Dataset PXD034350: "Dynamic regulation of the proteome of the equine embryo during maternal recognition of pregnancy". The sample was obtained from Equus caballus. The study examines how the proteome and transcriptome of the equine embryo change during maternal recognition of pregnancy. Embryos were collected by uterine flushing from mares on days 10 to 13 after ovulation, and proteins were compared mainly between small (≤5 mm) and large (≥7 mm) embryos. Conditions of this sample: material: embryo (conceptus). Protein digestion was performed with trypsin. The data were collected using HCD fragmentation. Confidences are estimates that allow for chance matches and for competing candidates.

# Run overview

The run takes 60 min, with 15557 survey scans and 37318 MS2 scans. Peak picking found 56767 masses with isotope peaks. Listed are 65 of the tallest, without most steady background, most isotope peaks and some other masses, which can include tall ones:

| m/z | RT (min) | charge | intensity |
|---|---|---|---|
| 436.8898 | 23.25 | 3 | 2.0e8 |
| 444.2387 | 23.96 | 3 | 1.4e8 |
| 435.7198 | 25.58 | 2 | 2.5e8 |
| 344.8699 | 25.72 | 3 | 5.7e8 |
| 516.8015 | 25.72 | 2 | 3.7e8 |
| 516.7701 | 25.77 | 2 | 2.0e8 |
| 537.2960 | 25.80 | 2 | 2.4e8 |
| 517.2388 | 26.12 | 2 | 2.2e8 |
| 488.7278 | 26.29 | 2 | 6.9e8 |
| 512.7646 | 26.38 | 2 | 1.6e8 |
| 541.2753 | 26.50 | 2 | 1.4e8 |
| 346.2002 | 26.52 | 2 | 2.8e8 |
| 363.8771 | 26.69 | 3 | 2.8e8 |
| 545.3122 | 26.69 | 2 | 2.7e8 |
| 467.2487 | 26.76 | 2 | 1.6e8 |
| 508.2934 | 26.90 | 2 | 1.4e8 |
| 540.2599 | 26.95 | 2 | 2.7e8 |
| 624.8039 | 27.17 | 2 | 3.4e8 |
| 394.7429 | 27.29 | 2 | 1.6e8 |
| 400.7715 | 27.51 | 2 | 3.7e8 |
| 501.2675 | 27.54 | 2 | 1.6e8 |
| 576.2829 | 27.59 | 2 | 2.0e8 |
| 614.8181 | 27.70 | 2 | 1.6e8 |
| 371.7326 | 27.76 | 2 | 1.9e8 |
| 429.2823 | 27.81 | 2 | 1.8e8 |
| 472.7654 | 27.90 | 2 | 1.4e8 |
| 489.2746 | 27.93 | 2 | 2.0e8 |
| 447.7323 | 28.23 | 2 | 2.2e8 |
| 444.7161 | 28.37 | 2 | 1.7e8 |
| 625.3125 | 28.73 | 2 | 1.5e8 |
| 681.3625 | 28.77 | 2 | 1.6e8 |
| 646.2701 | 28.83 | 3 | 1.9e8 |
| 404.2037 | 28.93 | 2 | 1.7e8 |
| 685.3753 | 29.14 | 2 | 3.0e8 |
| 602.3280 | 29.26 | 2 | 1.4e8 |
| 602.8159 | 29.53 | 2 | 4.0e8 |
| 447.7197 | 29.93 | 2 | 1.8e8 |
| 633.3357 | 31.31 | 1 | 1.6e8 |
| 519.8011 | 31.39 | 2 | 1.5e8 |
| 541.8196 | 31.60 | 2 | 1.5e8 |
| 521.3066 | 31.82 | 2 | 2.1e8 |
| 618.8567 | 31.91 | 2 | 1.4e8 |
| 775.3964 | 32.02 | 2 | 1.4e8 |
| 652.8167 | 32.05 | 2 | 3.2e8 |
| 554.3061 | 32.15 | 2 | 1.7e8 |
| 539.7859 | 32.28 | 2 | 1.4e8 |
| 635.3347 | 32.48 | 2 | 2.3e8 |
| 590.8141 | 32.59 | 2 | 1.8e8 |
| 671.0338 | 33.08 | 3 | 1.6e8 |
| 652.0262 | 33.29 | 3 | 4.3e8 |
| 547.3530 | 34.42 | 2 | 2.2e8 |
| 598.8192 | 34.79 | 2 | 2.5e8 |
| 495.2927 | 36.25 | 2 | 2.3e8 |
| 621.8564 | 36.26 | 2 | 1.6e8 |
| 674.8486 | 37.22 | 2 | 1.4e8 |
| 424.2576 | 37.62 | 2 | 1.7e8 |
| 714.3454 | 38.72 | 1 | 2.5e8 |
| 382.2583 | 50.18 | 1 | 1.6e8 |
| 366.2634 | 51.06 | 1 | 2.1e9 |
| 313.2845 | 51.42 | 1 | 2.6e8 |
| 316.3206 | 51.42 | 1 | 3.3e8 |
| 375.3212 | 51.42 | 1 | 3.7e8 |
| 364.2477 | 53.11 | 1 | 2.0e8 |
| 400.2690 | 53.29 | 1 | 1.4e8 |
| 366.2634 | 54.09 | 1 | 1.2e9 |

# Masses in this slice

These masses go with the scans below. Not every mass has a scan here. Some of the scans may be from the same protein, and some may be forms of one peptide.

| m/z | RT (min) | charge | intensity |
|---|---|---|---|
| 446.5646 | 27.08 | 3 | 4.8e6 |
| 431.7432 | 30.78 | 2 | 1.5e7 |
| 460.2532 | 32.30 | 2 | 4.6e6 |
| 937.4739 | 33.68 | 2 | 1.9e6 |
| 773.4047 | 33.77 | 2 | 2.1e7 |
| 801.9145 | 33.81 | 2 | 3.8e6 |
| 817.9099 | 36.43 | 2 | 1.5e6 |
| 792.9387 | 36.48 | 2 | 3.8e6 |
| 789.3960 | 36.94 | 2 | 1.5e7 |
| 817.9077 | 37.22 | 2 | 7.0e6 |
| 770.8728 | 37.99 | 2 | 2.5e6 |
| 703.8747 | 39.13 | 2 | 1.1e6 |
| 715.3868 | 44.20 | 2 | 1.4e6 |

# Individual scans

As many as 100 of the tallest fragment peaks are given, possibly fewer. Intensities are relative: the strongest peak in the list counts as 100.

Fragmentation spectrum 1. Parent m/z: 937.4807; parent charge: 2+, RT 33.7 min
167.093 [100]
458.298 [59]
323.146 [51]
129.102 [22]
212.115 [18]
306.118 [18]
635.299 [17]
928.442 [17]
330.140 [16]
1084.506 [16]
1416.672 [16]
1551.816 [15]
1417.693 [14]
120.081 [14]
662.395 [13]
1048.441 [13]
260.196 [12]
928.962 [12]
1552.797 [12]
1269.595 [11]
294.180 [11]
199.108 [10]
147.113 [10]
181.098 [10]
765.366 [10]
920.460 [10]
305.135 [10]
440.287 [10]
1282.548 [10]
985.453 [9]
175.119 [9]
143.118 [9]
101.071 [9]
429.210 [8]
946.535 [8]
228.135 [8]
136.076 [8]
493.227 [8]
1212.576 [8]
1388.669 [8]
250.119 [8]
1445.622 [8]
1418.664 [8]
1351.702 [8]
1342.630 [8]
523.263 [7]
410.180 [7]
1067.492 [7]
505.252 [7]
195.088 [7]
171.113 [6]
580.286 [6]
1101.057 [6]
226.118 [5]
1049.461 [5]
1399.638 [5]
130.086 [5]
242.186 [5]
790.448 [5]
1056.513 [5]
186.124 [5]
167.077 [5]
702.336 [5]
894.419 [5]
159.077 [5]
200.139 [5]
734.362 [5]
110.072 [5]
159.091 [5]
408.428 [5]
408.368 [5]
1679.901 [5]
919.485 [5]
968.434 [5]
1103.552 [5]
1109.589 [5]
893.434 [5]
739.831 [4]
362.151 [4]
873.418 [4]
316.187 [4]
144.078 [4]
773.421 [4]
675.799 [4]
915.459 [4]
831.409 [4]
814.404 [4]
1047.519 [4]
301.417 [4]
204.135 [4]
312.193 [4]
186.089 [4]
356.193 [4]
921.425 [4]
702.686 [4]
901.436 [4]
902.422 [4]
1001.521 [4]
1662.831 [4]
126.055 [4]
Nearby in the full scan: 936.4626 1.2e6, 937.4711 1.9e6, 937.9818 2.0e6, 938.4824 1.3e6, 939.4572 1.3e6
Hits:
#1 H[+57.0215]QSLGGQYGVQGFPTIK, probability 85%
Protein: Protein disulfide-isomerase A6 (PDIA6, A0A9L0RAL3)
Labelled peaks:
* 101.071 = imm(Q)
* 110.072 = imm(H)
* 120.081 = imm(F)
* 129.102 = y1-H2O
* 130.086 = y1-NH3
* 136.076 = imm(Y)
* 143.118 = internal-LG-CO
* 147.113 = y1
* 167.093 = a1
* 171.113 = internal-LG
* 181.098 = internal-PT-H2O
* 186.089 = internal-GQ
* 199.108 = internal-PT
* 200.139 = internal-VQ-CO
* 228.135 = internal-VQ
* 242.186 = y2-H2O
* 260.196 = y2
* 294.180 = internal-PTI-H2O
* 305.135 = b2-H2O
* 306.118 = b2-NH3
* 312.193 = internal-PTI
* 323.146 = b2
* 356.193 = internal-LGGQ
* 410.180 = b3
* 440.287 = y4-H2O
* 458.298 = y4
* 493.227 = b9^2+
* 505.252 = b4-H2O
* 523.263 = b4
* 580.286 = b5
* 635.299 = b12^2+
* 662.395 = y6
* 765.366 = b7
* 773.421 = y7-NH3
* 790.448 = y7
* 928.442 = b8
* 928.962 = precursor-NH3^2+
* 946.535 = y9
* 968.434 = b9-NH3
* 985.453 = b9
* 1067.492 = b10-NH3
* 1084.506 = b10
* 1109.589 = y10
* 1212.576 = b11
* 1269.595 = b12
* 1351.702 = y13
* 1388.669 = a13
* 1399.638 = b13-NH3
* 1416.672 = b13
* 1551.816 = y15
* 1662.831 = y16-NH3
* 1679.901 = y16

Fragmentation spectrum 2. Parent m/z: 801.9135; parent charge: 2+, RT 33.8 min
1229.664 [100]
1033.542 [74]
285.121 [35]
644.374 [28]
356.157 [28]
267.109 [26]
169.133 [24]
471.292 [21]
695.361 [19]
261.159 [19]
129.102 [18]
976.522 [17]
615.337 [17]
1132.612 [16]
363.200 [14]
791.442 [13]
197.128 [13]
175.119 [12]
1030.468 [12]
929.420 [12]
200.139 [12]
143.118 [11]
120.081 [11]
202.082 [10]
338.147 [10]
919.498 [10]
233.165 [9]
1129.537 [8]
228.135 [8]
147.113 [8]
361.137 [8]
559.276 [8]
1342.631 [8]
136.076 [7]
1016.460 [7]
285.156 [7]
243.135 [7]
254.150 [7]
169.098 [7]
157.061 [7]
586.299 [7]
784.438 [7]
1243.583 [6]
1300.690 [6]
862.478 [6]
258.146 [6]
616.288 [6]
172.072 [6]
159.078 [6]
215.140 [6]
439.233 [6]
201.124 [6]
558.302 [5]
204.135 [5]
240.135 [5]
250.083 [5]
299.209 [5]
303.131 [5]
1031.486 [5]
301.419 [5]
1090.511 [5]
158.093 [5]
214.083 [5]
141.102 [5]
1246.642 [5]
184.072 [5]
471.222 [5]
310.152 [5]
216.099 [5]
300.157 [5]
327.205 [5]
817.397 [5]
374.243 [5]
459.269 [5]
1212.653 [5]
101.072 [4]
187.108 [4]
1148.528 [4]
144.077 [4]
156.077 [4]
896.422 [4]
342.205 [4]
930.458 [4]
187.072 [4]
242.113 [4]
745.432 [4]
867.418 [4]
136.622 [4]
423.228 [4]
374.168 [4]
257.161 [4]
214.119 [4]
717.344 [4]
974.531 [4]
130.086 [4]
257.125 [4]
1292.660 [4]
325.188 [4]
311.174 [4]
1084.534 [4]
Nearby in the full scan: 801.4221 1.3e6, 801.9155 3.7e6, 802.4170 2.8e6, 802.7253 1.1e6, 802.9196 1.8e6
Hits:
#1 [+57.0215]-GSTAPVGGGAFPAISTR, probability 70%
Protein: Protein disulfide-isomerase A6 (PDIA6, A0A9L0RAL3), if the peptide is right
Labelled peaks:
* 120.081 = imm(F)
* 141.102 = internal-AP-CO
* 158.093 = y1-NH3
* 169.098 = internal-AP
* 169.133 = internal-PV-CO
* 172.072 = internal-GGG
* 175.119 = y1
* 184.072 = b2-H2O
* 197.128 = internal-PV
* 201.124 = internal-IS
* 202.082 = b2
* 214.119 = internal-VGG
* 254.150 = internal-PVG
* 285.121 = b3-H2O
* 303.131 = b3
* 311.174 = internal-PVGG
* 325.188 = internal-APVG
* 356.157 = b4-H2O
* 363.200 = y3
* 374.168 = b4
* 423.228 = y8-NH3^2+
* 439.233 = internal-PVGGGA
* 471.222 = b5
* 558.302 = y12-NH3^2+
* 615.337 = y13^2+
* 644.374 = y6
* 791.442 = y7
* 862.478 = y8
* 919.498 = y9
* 976.522 = y10
* 1033.542 = y11
* 1132.612 = y12
* 1229.664 = y13

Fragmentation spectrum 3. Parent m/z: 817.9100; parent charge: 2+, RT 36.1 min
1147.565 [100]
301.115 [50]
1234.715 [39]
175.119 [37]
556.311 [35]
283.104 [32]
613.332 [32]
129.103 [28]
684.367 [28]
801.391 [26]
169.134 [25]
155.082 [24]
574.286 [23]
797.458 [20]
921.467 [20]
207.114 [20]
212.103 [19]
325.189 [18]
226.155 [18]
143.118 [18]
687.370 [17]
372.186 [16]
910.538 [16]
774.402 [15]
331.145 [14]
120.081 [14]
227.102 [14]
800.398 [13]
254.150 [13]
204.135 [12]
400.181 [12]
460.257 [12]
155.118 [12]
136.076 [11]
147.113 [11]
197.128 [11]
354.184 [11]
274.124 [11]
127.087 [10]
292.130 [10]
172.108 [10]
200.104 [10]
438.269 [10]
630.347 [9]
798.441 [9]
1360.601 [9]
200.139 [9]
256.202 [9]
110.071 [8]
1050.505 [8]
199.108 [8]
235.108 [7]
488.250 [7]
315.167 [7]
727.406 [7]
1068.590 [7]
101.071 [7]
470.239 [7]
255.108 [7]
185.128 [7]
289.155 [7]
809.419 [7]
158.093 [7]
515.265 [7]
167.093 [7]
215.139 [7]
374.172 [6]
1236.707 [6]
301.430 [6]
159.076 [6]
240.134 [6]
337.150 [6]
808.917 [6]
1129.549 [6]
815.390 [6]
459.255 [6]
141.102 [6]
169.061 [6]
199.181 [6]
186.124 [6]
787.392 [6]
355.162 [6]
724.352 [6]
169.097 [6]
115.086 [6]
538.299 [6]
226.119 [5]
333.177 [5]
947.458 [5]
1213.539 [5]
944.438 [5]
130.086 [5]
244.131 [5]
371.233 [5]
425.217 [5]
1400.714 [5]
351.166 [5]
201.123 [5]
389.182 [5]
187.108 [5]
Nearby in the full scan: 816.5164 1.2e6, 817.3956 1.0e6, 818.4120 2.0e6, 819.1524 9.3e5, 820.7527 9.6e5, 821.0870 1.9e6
Hits:
#1 SFGPVPEFSGPTVE[+57.0215]K, probability 70%
Protein: Crystallin lambda 1 (CRYL1, F7B232), if the peptide is right
Labelled peaks:
* 120.081 = imm(F)
* 129.103 = y1-H2O
* 130.086 = y1-NH3
* 147.113 = y1
* 207.114 = a2
* 235.108 = b2
* 254.150 = internal-GPV
* 292.130 = b3
* 315.167 = y2-H2O
* 333.177 = y2
* 374.172 = internal-PEF
* 389.182 = b4
* 460.257 = a5
* 470.239 = b5-H2O
* 488.250 = b5
* 574.286 = y10^2+
* 630.347 = y5
* 687.370 = y6
* 774.402 = y7
* 921.467 = y8
* 1050.505 = y9
* 1129.549 = y10-H2O
* 1147.565 = y10
* 1400.714 = y13

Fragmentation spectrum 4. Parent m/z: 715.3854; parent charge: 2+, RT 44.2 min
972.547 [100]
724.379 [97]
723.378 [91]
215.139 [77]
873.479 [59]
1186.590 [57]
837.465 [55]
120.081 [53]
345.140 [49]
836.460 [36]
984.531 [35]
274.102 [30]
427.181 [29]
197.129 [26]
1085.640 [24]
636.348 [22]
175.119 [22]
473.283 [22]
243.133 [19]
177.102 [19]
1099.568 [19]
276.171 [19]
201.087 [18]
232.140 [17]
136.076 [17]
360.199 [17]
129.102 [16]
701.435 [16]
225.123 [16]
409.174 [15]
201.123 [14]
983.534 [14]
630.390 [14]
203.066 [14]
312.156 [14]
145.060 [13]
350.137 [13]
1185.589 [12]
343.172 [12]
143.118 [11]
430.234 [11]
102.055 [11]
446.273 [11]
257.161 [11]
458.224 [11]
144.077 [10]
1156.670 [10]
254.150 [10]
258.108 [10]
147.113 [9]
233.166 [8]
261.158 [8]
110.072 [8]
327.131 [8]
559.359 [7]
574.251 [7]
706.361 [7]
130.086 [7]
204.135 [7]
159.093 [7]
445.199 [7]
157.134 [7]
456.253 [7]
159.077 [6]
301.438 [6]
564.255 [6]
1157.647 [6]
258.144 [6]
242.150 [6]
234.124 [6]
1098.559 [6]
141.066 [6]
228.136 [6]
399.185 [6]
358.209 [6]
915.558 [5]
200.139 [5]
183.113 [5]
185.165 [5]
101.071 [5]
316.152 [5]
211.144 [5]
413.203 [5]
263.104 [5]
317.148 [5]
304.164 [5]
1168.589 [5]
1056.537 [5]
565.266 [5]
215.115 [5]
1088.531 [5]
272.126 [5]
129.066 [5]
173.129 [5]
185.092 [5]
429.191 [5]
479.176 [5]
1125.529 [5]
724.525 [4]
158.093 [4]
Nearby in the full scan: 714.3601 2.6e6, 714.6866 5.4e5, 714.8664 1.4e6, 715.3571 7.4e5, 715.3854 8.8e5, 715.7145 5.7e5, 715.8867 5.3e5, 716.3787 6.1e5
Hits:
#1 SGEAIVD[+57.0215]AALSALR, probability 90%
Protein: Protein disulfide-isomerase A6 (PDIA6, A0A9L0RAL3)
Labelled peaks:
* 102.055 = imm(E)
* 145.060 = b2
* 158.093 = y1-NH3
* 175.119 = y1
* 258.108 = internal-GEA
* 274.102 = b3
* 317.148 = a4
* 327.131 = b4-H2O
* 345.140 = b4
* 446.273 = y4
* 458.224 = b5
* 559.359 = y5
* 630.390 = y6
* 701.435 = y7
* 873.479 = y8
* 972.547 = y9
* 1085.640 = y10
* 1156.670 = y11

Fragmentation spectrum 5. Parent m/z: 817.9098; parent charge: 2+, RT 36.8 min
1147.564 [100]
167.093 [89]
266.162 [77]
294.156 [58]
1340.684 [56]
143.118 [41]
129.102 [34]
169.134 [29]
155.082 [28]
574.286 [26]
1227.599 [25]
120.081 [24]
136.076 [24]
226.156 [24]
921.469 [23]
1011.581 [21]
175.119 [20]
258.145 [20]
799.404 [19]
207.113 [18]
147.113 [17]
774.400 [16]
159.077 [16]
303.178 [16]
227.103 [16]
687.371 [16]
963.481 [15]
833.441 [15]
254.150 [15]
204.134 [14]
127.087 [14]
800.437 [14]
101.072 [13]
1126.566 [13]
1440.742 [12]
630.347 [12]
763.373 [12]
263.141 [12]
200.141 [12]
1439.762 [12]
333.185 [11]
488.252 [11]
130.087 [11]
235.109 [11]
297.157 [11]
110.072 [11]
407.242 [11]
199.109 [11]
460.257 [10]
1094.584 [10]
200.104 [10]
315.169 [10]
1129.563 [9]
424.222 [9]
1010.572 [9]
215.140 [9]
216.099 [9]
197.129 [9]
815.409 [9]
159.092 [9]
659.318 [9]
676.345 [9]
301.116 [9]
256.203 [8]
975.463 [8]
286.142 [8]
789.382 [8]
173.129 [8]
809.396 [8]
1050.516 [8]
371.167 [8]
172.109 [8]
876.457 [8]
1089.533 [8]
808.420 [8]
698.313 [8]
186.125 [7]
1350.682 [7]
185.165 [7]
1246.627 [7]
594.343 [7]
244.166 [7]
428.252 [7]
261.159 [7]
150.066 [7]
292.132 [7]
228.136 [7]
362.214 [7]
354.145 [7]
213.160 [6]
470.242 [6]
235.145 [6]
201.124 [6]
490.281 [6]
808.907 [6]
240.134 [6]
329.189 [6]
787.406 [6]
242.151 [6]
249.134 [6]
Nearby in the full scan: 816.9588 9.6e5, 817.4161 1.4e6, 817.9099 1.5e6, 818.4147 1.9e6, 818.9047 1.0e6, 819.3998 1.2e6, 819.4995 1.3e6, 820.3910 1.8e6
Hits:
#1 SFGPVPEFSGPTVE[+57.0215]K, probability 70%
Protein: Crystallin lambda 1 (CRYL1, F7B232), if the peptide is right
Labelled peaks:
* 120.081 = imm(F)
* 129.102 = y1-H2O
* 130.087 = y1-NH3
* 147.113 = y1
* 207.113 = a2
* 235.109 = b2
* 254.150 = internal-GPV
* 292.132 = b3
* 315.169 = y2-H2O
* 460.257 = a5
* 470.242 = b5-H2O
* 488.252 = b5
* 574.286 = y10^2+
* 630.347 = y5
* 687.371 = y6
* 774.400 = y7
* 808.907 = precursor-H2O^2+
* 809.396 = precursor-NH3^2+
* 921.469 = y8
* 1050.516 = y9
* 1129.563 = y10-H2O
* 1147.564 = y10
* 1246.627 = y11

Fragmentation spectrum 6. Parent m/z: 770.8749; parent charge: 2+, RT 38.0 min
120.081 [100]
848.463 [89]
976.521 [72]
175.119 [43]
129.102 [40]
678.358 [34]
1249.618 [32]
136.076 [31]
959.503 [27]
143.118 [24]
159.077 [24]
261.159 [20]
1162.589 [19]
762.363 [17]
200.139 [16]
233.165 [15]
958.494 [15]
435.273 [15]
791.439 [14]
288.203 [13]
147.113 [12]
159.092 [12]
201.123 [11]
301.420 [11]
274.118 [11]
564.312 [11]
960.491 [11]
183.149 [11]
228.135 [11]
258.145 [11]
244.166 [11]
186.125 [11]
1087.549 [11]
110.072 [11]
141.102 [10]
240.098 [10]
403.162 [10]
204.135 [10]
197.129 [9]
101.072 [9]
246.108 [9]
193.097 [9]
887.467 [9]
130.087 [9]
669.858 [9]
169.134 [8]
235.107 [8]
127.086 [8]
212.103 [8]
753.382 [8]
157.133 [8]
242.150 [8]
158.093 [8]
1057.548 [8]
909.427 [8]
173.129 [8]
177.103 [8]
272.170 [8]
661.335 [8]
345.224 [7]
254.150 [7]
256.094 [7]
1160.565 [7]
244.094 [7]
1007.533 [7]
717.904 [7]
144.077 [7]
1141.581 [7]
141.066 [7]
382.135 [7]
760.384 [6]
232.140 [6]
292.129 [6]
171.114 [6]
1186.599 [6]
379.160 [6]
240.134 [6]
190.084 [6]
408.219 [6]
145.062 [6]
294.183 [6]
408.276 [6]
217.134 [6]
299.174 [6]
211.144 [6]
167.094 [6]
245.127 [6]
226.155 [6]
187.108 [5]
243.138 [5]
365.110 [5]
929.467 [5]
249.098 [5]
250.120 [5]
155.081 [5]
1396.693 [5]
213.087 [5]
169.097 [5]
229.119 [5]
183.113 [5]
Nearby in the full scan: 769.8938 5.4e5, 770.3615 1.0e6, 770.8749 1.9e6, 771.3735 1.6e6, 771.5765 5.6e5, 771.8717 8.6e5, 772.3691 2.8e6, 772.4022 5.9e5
Hits:
#1 GSFSE[+57.0215]QGINEFLR, probability 90%
Protein: Protein disulfide-isomerase A6 (PDIA6, A0A9L0RAL3)
Labelled peaks:
* 101.072 = imm(Q)
* 120.081 = imm(F)
* 143.118 = internal-GI-CO
* 145.062 = b2
* 158.093 = y1-NH3
* 171.114 = internal-GI
* 175.119 = y1
* 200.139 = internal-IN-CO
* 228.135 = internal-IN
* 233.165 = internal-FL-CO
* 235.107 = internal-SF
* 244.094 = internal-NE
* 261.159 = internal-FL
* 274.118 = b3-H2O
* 288.203 = y2
* 292.129 = b3
* 299.174 = internal-QGI
* 379.160 = b4
* 435.273 = y3
* 564.312 = y4
* 661.335 = y5-NH3
* 678.358 = y5
* 762.363 = precursor-NH3^2+
* 791.439 = y6
* 848.463 = y7
* 959.503 = y8-NH3
* 976.521 = y8
* 1162.589 = y9
* 1249.618 = y10
* 1396.693 = y11

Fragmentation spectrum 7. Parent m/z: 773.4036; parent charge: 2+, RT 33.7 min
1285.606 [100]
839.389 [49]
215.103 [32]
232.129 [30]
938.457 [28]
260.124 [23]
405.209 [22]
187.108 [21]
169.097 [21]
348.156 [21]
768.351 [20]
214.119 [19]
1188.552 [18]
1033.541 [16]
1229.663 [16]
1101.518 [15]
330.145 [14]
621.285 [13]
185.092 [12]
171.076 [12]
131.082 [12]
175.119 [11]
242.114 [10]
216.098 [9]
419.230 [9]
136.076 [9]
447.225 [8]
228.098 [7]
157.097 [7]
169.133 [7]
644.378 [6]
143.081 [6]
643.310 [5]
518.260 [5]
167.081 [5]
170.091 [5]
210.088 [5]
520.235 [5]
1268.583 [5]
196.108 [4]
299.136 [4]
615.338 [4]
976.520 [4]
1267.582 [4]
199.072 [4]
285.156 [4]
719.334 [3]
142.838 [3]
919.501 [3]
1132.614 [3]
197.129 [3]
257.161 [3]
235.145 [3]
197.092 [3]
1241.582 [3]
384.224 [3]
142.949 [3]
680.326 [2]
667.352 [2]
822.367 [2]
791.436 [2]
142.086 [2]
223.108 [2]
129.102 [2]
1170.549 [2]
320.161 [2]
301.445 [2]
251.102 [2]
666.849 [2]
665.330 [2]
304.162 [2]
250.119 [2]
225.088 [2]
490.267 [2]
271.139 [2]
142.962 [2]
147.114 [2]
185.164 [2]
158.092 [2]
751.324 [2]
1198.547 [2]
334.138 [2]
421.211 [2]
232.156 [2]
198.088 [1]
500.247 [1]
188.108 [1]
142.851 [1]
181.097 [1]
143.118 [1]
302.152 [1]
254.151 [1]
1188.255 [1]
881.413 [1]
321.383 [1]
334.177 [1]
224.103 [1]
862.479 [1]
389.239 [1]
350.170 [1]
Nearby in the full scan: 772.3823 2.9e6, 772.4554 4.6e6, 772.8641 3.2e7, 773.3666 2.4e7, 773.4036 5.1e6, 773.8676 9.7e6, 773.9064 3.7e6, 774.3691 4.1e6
Hits:
#1 GSTAPVGGGAFPAISTR, probability 90%
Protein: Protein disulfide-isomerase A6 (PDIA6, A0A9L0RAL3)
Labelled peaks:
* 158.092 = y1-NH3
* 175.119 = y1
* 228.098 = b3-H2O
* 299.136 = b4-H2O
* 615.338 = y13^2+
* 644.378 = y6
* 791.436 = y7
* 862.479 = y8
* 919.501 = y9
* 976.520 = y10
* 1033.541 = y11
* 1132.614 = y12
* 1229.663 = y13

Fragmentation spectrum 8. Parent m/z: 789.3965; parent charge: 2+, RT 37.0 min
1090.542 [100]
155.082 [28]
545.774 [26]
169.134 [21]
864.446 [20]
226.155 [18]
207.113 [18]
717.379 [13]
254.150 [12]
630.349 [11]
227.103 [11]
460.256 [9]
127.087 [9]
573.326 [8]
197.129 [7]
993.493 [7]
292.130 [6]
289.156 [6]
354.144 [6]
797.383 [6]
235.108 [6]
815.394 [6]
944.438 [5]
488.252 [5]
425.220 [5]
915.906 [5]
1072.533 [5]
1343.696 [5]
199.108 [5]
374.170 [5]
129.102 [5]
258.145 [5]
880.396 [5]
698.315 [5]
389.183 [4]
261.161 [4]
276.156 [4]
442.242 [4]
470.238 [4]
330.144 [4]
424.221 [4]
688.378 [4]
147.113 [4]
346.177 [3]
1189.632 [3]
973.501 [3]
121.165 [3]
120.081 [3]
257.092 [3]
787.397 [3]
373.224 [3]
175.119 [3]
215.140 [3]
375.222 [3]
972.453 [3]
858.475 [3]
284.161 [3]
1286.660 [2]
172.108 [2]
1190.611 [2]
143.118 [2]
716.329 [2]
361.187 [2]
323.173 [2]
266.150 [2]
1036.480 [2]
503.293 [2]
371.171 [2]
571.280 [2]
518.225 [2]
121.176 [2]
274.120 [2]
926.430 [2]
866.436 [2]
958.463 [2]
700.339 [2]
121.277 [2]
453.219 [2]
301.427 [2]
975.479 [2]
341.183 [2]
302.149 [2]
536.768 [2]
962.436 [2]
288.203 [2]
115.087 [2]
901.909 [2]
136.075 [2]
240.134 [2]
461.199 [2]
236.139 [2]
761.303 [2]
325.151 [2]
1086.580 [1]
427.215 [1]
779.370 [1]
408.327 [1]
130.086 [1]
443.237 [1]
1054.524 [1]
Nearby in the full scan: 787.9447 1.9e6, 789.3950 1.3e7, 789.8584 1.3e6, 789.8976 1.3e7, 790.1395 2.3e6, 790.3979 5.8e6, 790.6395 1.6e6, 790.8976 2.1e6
Hits:
#1 SFGPVPEFSGPTVEK, probability 99%
Protein: Crystallin lambda 1 (CRYL1, F7B232)
Labelled peaks:
* 120.081 = imm(F)
* 127.087 = internal-GP-CO
* 129.102 = y1-H2O
* 130.086 = y1-NH3
* 147.113 = y1
* 155.082 = internal-GP
* 169.134 = internal-PV-CO
* 197.129 = internal-PV
* 199.108 = internal-PT
* 207.113 = a2
* 227.103 = internal-PE
* 235.108 = b2
* 254.150 = internal-GPV
* 258.145 = y2-H2O
* 274.120 = b3-H2O
* 276.156 = y2
* 292.130 = b3
* 302.149 = internal-FGP
* 361.187 = a4
* 371.171 = b4-H2O
* 374.170 = internal-PEF
* 375.222 = y3
* 389.183 = b4
* 460.256 = a5
* 470.238 = b5-H2O
* 488.252 = b5
* 518.225 = internal-PEFSG
* 536.768 = y10-H2O^2+
* 545.774 = y10^2+
* 573.326 = y5
* 630.349 = y6
* 717.379 = y7
* 864.446 = y8
* 975.479 = y9-H2O
* 993.493 = y9
* 1072.533 = y10-H2O
* 1090.542 = y10
* 1286.660 = y12
* 1343.696 = y13

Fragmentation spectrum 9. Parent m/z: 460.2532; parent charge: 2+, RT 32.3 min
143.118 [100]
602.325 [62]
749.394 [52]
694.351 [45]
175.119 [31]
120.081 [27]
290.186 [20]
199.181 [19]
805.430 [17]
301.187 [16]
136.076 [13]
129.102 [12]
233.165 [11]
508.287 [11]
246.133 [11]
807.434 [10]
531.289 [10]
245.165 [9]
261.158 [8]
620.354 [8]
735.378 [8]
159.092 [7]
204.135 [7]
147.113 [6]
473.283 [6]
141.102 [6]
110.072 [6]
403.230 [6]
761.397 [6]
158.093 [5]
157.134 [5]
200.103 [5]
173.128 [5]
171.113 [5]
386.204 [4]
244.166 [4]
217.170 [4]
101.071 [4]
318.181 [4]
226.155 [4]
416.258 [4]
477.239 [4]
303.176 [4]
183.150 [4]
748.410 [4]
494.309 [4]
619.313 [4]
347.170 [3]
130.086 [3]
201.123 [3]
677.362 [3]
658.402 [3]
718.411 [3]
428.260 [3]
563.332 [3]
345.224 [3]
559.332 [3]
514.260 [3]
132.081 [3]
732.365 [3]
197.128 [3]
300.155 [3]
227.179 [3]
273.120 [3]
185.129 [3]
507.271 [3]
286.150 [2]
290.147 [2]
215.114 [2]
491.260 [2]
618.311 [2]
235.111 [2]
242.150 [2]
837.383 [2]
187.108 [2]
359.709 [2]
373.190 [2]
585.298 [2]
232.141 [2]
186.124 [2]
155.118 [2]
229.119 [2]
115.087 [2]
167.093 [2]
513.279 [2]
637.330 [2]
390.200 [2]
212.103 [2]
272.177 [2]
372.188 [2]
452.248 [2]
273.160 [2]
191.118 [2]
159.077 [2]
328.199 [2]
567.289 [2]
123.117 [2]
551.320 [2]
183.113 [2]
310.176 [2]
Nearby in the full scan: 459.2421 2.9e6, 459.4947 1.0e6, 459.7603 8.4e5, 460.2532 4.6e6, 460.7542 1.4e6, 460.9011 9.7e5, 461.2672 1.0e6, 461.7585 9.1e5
Hits:
#1 [+57.0215]-IFAQLDR, probability 90%
Protein: Crystallin lambda 1 (CRYL1, F7B232)
Labelled peaks:
* 101.071 = imm(Q)
* 120.081 = imm(F)
* 143.118 = a1
* 158.093 = y1-NH3
* 171.113 = b1
* 175.119 = y1
* 200.103 = internal-AQ
* 201.123 = internal-LD-CO
* 229.119 = internal-LD
* 242.150 = internal-QL
* 273.120 = y2-NH3
* 290.147 = y2
* 290.186 = a2
* 318.181 = b2
* 347.170 = internal-FAQ
* 386.204 = y3-NH3
* 403.230 = y3
* 513.279 = y4-H2O
* 514.260 = y4-NH3
* 531.289 = y4
* 585.298 = y5-NH3
* 602.325 = y5
* 732.365 = y6-NH3
* 749.394 = y6

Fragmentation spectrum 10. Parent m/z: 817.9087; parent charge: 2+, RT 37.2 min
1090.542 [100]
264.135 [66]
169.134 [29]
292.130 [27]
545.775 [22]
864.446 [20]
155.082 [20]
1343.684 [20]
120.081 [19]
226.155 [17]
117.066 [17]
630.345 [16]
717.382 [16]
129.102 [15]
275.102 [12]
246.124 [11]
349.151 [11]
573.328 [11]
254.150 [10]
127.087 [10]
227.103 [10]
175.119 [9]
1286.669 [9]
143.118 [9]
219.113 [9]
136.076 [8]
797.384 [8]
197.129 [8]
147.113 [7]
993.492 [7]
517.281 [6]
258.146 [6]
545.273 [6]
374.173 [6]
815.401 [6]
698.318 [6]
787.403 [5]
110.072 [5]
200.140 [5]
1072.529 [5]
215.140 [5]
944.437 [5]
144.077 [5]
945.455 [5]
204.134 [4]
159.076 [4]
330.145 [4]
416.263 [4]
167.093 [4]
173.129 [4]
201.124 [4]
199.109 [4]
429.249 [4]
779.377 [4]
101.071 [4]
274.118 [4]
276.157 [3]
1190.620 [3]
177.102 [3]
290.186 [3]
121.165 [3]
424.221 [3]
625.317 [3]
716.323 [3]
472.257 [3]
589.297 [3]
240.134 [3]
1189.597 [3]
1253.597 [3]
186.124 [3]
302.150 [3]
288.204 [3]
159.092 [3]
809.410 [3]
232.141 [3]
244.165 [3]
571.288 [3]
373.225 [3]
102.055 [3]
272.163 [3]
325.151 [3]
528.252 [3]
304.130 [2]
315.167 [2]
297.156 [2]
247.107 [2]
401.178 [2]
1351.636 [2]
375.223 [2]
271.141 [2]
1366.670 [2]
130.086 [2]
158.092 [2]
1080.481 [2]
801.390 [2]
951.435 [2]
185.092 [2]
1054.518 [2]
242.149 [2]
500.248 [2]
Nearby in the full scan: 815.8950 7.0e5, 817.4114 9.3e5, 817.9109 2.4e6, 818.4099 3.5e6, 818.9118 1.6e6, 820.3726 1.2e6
Against scan 8, this peptide measures about 57.02 Da heavier. Shared peaks include that scan's y6, y7, y8, y9, y10, y10^2+, y12 and y13. Moved by the same mass: scan 8's b2 to 292.130, b3 to 349.151, b5 to 545.273.
Hits:
#1 [+57.0215]-SFGPVPEFSGPTVEK, probability 65%
Protein: Crystallin lambda 1 (CRYL1, F7B232), if the peptide is right
Labelled peaks:
* 102.055 = imm(E)
* 117.066 = a1
* 120.081 = imm(F)
* 127.087 = internal-GP-CO
* 129.102 = y1-H2O
* 130.086 = y1-NH3
* 147.113 = y1
* 155.082 = internal-GP
* 169.134 = internal-PV-CO
* 173.129 = internal-TV-CO
* 197.129 = internal-PV
* 199.109 = internal-PT
* 201.124 = internal-TV
* 227.103 = internal-PE
* 254.150 = internal-GPV
* 258.146 = y2-H2O
* 264.135 = a2
* 274.118 = b2-H2O
* 276.157 = y2
* 292.130 = b2
* 302.150 = internal-FGP
* 349.151 = b3
* 374.173 = internal-PEF
* 375.223 = y3
* 517.281 = a5
* 545.273 = b5
* 545.775 = y10^2+
* 573.328 = y5
* 630.345 = y6
* 717.382 = y7
* 864.446 = y8
* 993.492 = y9
* 1072.529 = y10-H2O
* 1090.542 = y10
* 1286.669 = y12
* 1343.684 = y13

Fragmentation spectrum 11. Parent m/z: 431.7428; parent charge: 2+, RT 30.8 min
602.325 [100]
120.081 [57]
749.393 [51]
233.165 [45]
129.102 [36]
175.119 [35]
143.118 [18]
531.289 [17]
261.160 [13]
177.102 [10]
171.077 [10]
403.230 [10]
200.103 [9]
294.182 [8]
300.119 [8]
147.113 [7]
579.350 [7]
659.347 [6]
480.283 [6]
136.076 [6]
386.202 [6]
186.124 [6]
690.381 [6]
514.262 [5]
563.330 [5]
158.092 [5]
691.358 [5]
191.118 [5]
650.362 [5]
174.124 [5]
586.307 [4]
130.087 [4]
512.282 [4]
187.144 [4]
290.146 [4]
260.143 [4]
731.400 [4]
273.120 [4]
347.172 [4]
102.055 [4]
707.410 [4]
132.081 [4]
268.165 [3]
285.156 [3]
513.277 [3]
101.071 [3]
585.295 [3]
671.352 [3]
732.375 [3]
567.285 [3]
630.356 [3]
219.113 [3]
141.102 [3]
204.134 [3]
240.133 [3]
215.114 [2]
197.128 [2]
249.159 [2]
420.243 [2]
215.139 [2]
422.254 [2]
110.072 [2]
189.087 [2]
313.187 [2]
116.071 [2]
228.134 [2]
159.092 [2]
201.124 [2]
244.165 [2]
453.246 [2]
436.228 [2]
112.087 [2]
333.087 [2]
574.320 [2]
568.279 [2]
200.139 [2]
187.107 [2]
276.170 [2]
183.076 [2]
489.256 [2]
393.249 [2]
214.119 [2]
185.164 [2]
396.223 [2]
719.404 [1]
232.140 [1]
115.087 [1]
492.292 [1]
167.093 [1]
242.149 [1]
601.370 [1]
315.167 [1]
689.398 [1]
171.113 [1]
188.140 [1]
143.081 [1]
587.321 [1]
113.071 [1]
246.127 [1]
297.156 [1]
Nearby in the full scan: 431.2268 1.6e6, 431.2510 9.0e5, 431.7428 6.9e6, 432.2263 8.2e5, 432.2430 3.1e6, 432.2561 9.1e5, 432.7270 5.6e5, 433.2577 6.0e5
Relative to scan 9, the neutral mass is about 57.02 Da lighter. Recurring here: that scan's y1, y2, y3, y4, y5 and y6. Moved by the same mass: that scan's b2 to 261.160.
Hits:
#1 IFAQLDR, probability 99%
Protein: Crystallin lambda 1 (CRYL1, F7B232)
Labelled peaks:
* 101.071 = imm(Q)
* 112.087 = imm(R-NH3)
* 120.081 = imm(F)
* 158.092 = y1-NH3
* 175.119 = y1
* 191.118 = internal-FA-CO
* 200.103 = internal-AQ
* 219.113 = internal-FA
* 233.165 = a2
* 242.149 = internal-QL
* 261.160 = b2
* 273.120 = y2-NH3
* 290.146 = y2
* 313.187 = internal-AQL
* 347.172 = internal-FAQ
* 386.202 = y3-NH3
* 403.230 = y3
* 513.277 = y4-H2O
* 514.262 = y4-NH3
* 531.289 = y4
* 585.295 = y5-NH3
* 602.325 = y5
* 749.393 = y6

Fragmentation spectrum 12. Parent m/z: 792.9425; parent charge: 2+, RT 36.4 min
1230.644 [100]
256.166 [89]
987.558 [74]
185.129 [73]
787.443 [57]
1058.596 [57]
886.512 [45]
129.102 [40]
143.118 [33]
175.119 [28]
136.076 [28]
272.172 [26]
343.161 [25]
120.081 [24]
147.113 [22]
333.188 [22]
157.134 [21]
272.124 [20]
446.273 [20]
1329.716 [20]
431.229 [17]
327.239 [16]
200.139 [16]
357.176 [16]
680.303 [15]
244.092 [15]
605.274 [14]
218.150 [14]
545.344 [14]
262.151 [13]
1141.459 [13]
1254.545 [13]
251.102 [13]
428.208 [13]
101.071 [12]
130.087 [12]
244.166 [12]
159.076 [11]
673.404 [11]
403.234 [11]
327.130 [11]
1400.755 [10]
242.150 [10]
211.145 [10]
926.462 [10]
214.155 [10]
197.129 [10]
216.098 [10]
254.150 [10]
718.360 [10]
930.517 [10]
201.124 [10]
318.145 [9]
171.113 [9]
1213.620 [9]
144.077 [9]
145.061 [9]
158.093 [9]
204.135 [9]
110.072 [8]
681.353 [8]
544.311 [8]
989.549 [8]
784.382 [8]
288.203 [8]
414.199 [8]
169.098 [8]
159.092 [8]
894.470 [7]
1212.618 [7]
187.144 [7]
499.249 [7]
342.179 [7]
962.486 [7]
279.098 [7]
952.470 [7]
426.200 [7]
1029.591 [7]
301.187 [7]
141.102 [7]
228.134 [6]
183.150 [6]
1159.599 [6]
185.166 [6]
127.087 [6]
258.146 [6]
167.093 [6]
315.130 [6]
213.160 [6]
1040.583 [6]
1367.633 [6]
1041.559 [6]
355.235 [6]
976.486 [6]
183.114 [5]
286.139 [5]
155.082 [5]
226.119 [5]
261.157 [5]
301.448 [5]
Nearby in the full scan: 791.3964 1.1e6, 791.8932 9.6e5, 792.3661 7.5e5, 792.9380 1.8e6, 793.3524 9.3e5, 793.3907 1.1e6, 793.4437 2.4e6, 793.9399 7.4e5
Hits:
#1 LAAVD[+57.0215]ATVNQVLASR, probability 90%
Protein: Protein disulfide-isomerase A6 (PDIA6, A0A9L0RAL3)
Labelled peaks:
* 101.071 = imm(Q)
* 143.118 = internal-AV-CO
* 157.134 = a2
* 158.093 = y1-NH3
* 159.076 = internal-AS
* 171.113 = internal-AV
* 175.119 = y1
* 183.114 = internal-TV-H2O
* 185.129 = b2
* 185.166 = internal-VL-CO
* 200.139 = internal-QV-CO
* 201.124 = internal-TV
* 213.160 = internal-VL
* 216.098 = internal-D[+57.0215]A-CO
* 228.134 = internal-QV
* 242.150 = internal-AAV
* 244.092 = internal-D[+57.0215]A
* 256.166 = b3
* 262.151 = y2
* 272.124 = internal-VD[+57.0215]
* 327.239 = a4
* 333.188 = y3
* 342.179 = internal-VNQ
* 343.161 = internal-AVD[+57.0215]
* 355.235 = b4
* 414.199 = internal-AAVD[+57.0215]
* 446.273 = y4
* 545.344 = y5
* 673.404 = y6
* 681.353 = b7-H2O
* 787.443 = y7
* 886.512 = y8
* 894.470 = b9-H2O
* 987.558 = y9
* 1040.583 = y10-H2O
* 1058.596 = y10
* 1213.620 = y11-NH3
* 1230.644 = y11
* 1329.716 = y12
* 1400.755 = y13

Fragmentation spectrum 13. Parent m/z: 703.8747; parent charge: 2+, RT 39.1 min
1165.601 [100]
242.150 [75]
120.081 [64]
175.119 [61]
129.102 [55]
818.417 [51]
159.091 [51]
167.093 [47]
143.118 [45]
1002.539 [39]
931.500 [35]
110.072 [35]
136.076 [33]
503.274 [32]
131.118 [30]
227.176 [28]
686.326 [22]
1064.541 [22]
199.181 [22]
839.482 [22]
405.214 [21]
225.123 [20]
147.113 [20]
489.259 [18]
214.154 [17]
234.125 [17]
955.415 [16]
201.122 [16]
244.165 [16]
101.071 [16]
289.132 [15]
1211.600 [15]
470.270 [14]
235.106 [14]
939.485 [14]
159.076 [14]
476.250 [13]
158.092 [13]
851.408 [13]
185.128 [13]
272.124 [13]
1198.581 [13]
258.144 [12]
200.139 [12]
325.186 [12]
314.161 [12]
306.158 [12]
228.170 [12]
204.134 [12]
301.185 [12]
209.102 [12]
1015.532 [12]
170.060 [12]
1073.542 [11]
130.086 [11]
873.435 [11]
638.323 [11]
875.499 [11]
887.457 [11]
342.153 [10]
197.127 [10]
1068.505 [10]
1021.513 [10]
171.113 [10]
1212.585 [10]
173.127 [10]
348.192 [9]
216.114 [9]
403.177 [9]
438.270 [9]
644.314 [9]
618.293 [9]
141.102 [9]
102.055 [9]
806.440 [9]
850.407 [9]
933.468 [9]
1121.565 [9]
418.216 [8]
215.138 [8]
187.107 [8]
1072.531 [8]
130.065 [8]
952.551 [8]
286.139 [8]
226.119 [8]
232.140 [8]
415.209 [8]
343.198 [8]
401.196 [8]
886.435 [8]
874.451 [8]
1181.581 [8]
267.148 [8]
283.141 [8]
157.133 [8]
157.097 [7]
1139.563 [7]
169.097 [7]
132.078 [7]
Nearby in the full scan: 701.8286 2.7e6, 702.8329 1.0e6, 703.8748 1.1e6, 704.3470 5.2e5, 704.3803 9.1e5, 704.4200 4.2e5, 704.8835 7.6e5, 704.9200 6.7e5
Hits: no confident match

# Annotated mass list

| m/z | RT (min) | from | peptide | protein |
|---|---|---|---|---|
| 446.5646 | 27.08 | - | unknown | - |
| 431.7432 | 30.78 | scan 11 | IFAQLDR | CRYL1 |
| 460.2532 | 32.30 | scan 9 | [+57.0215]-IFAQLDR | CRYL1 |
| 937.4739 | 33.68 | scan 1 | H[+57.0215]QSLGGQYGVQGFPTIK | PDIA6 |
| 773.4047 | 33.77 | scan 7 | GSTAPVGGGAFPAISTR | PDIA6 |
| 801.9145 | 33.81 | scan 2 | [+57.0215]-GSTAPVGGGAFPAISTR (uncertain) | PDIA6, if the peptide is right |
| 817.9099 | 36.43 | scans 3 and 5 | SFGPVPEFSGPTVE[+57.0215]K (uncertain) | CRYL1, if the peptide is right |
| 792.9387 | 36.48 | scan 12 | LAAVD[+57.0215]ATVNQVLASR | PDIA6 |
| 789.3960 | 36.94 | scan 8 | SFGPVPEFSGPTVEK | CRYL1 |
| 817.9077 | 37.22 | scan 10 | [+57.0215]-SFGPVPEFSGPTVEK (uncertain) | CRYL1, if the peptide is right |
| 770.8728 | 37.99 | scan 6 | GSFSE[+57.0215]QGINEFLR | PDIA6 |
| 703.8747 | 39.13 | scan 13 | unknown | - |
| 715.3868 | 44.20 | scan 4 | SGEAIVD[+57.0215]AALSALR | PDIA6 |

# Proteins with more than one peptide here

- Scans 1, 4, 6, 7 and 12: 5 peptides of Protein disulfide-isomerase A6 (PDIA6, A0A9L0RAL3). These scans cover residues 86-102, 119-132, 217-231, 417-429 and 436-452 of its 483 residues. Scan 2 may belong here too.
- Scans 8, 9 and 11: 2 peptides of Crystallin lambda 1 (CRYL1, F7B232). These scans cover residues 89-95 and 249-263 of its 303 residues. Scans 3, 5 and 10 may belong here too.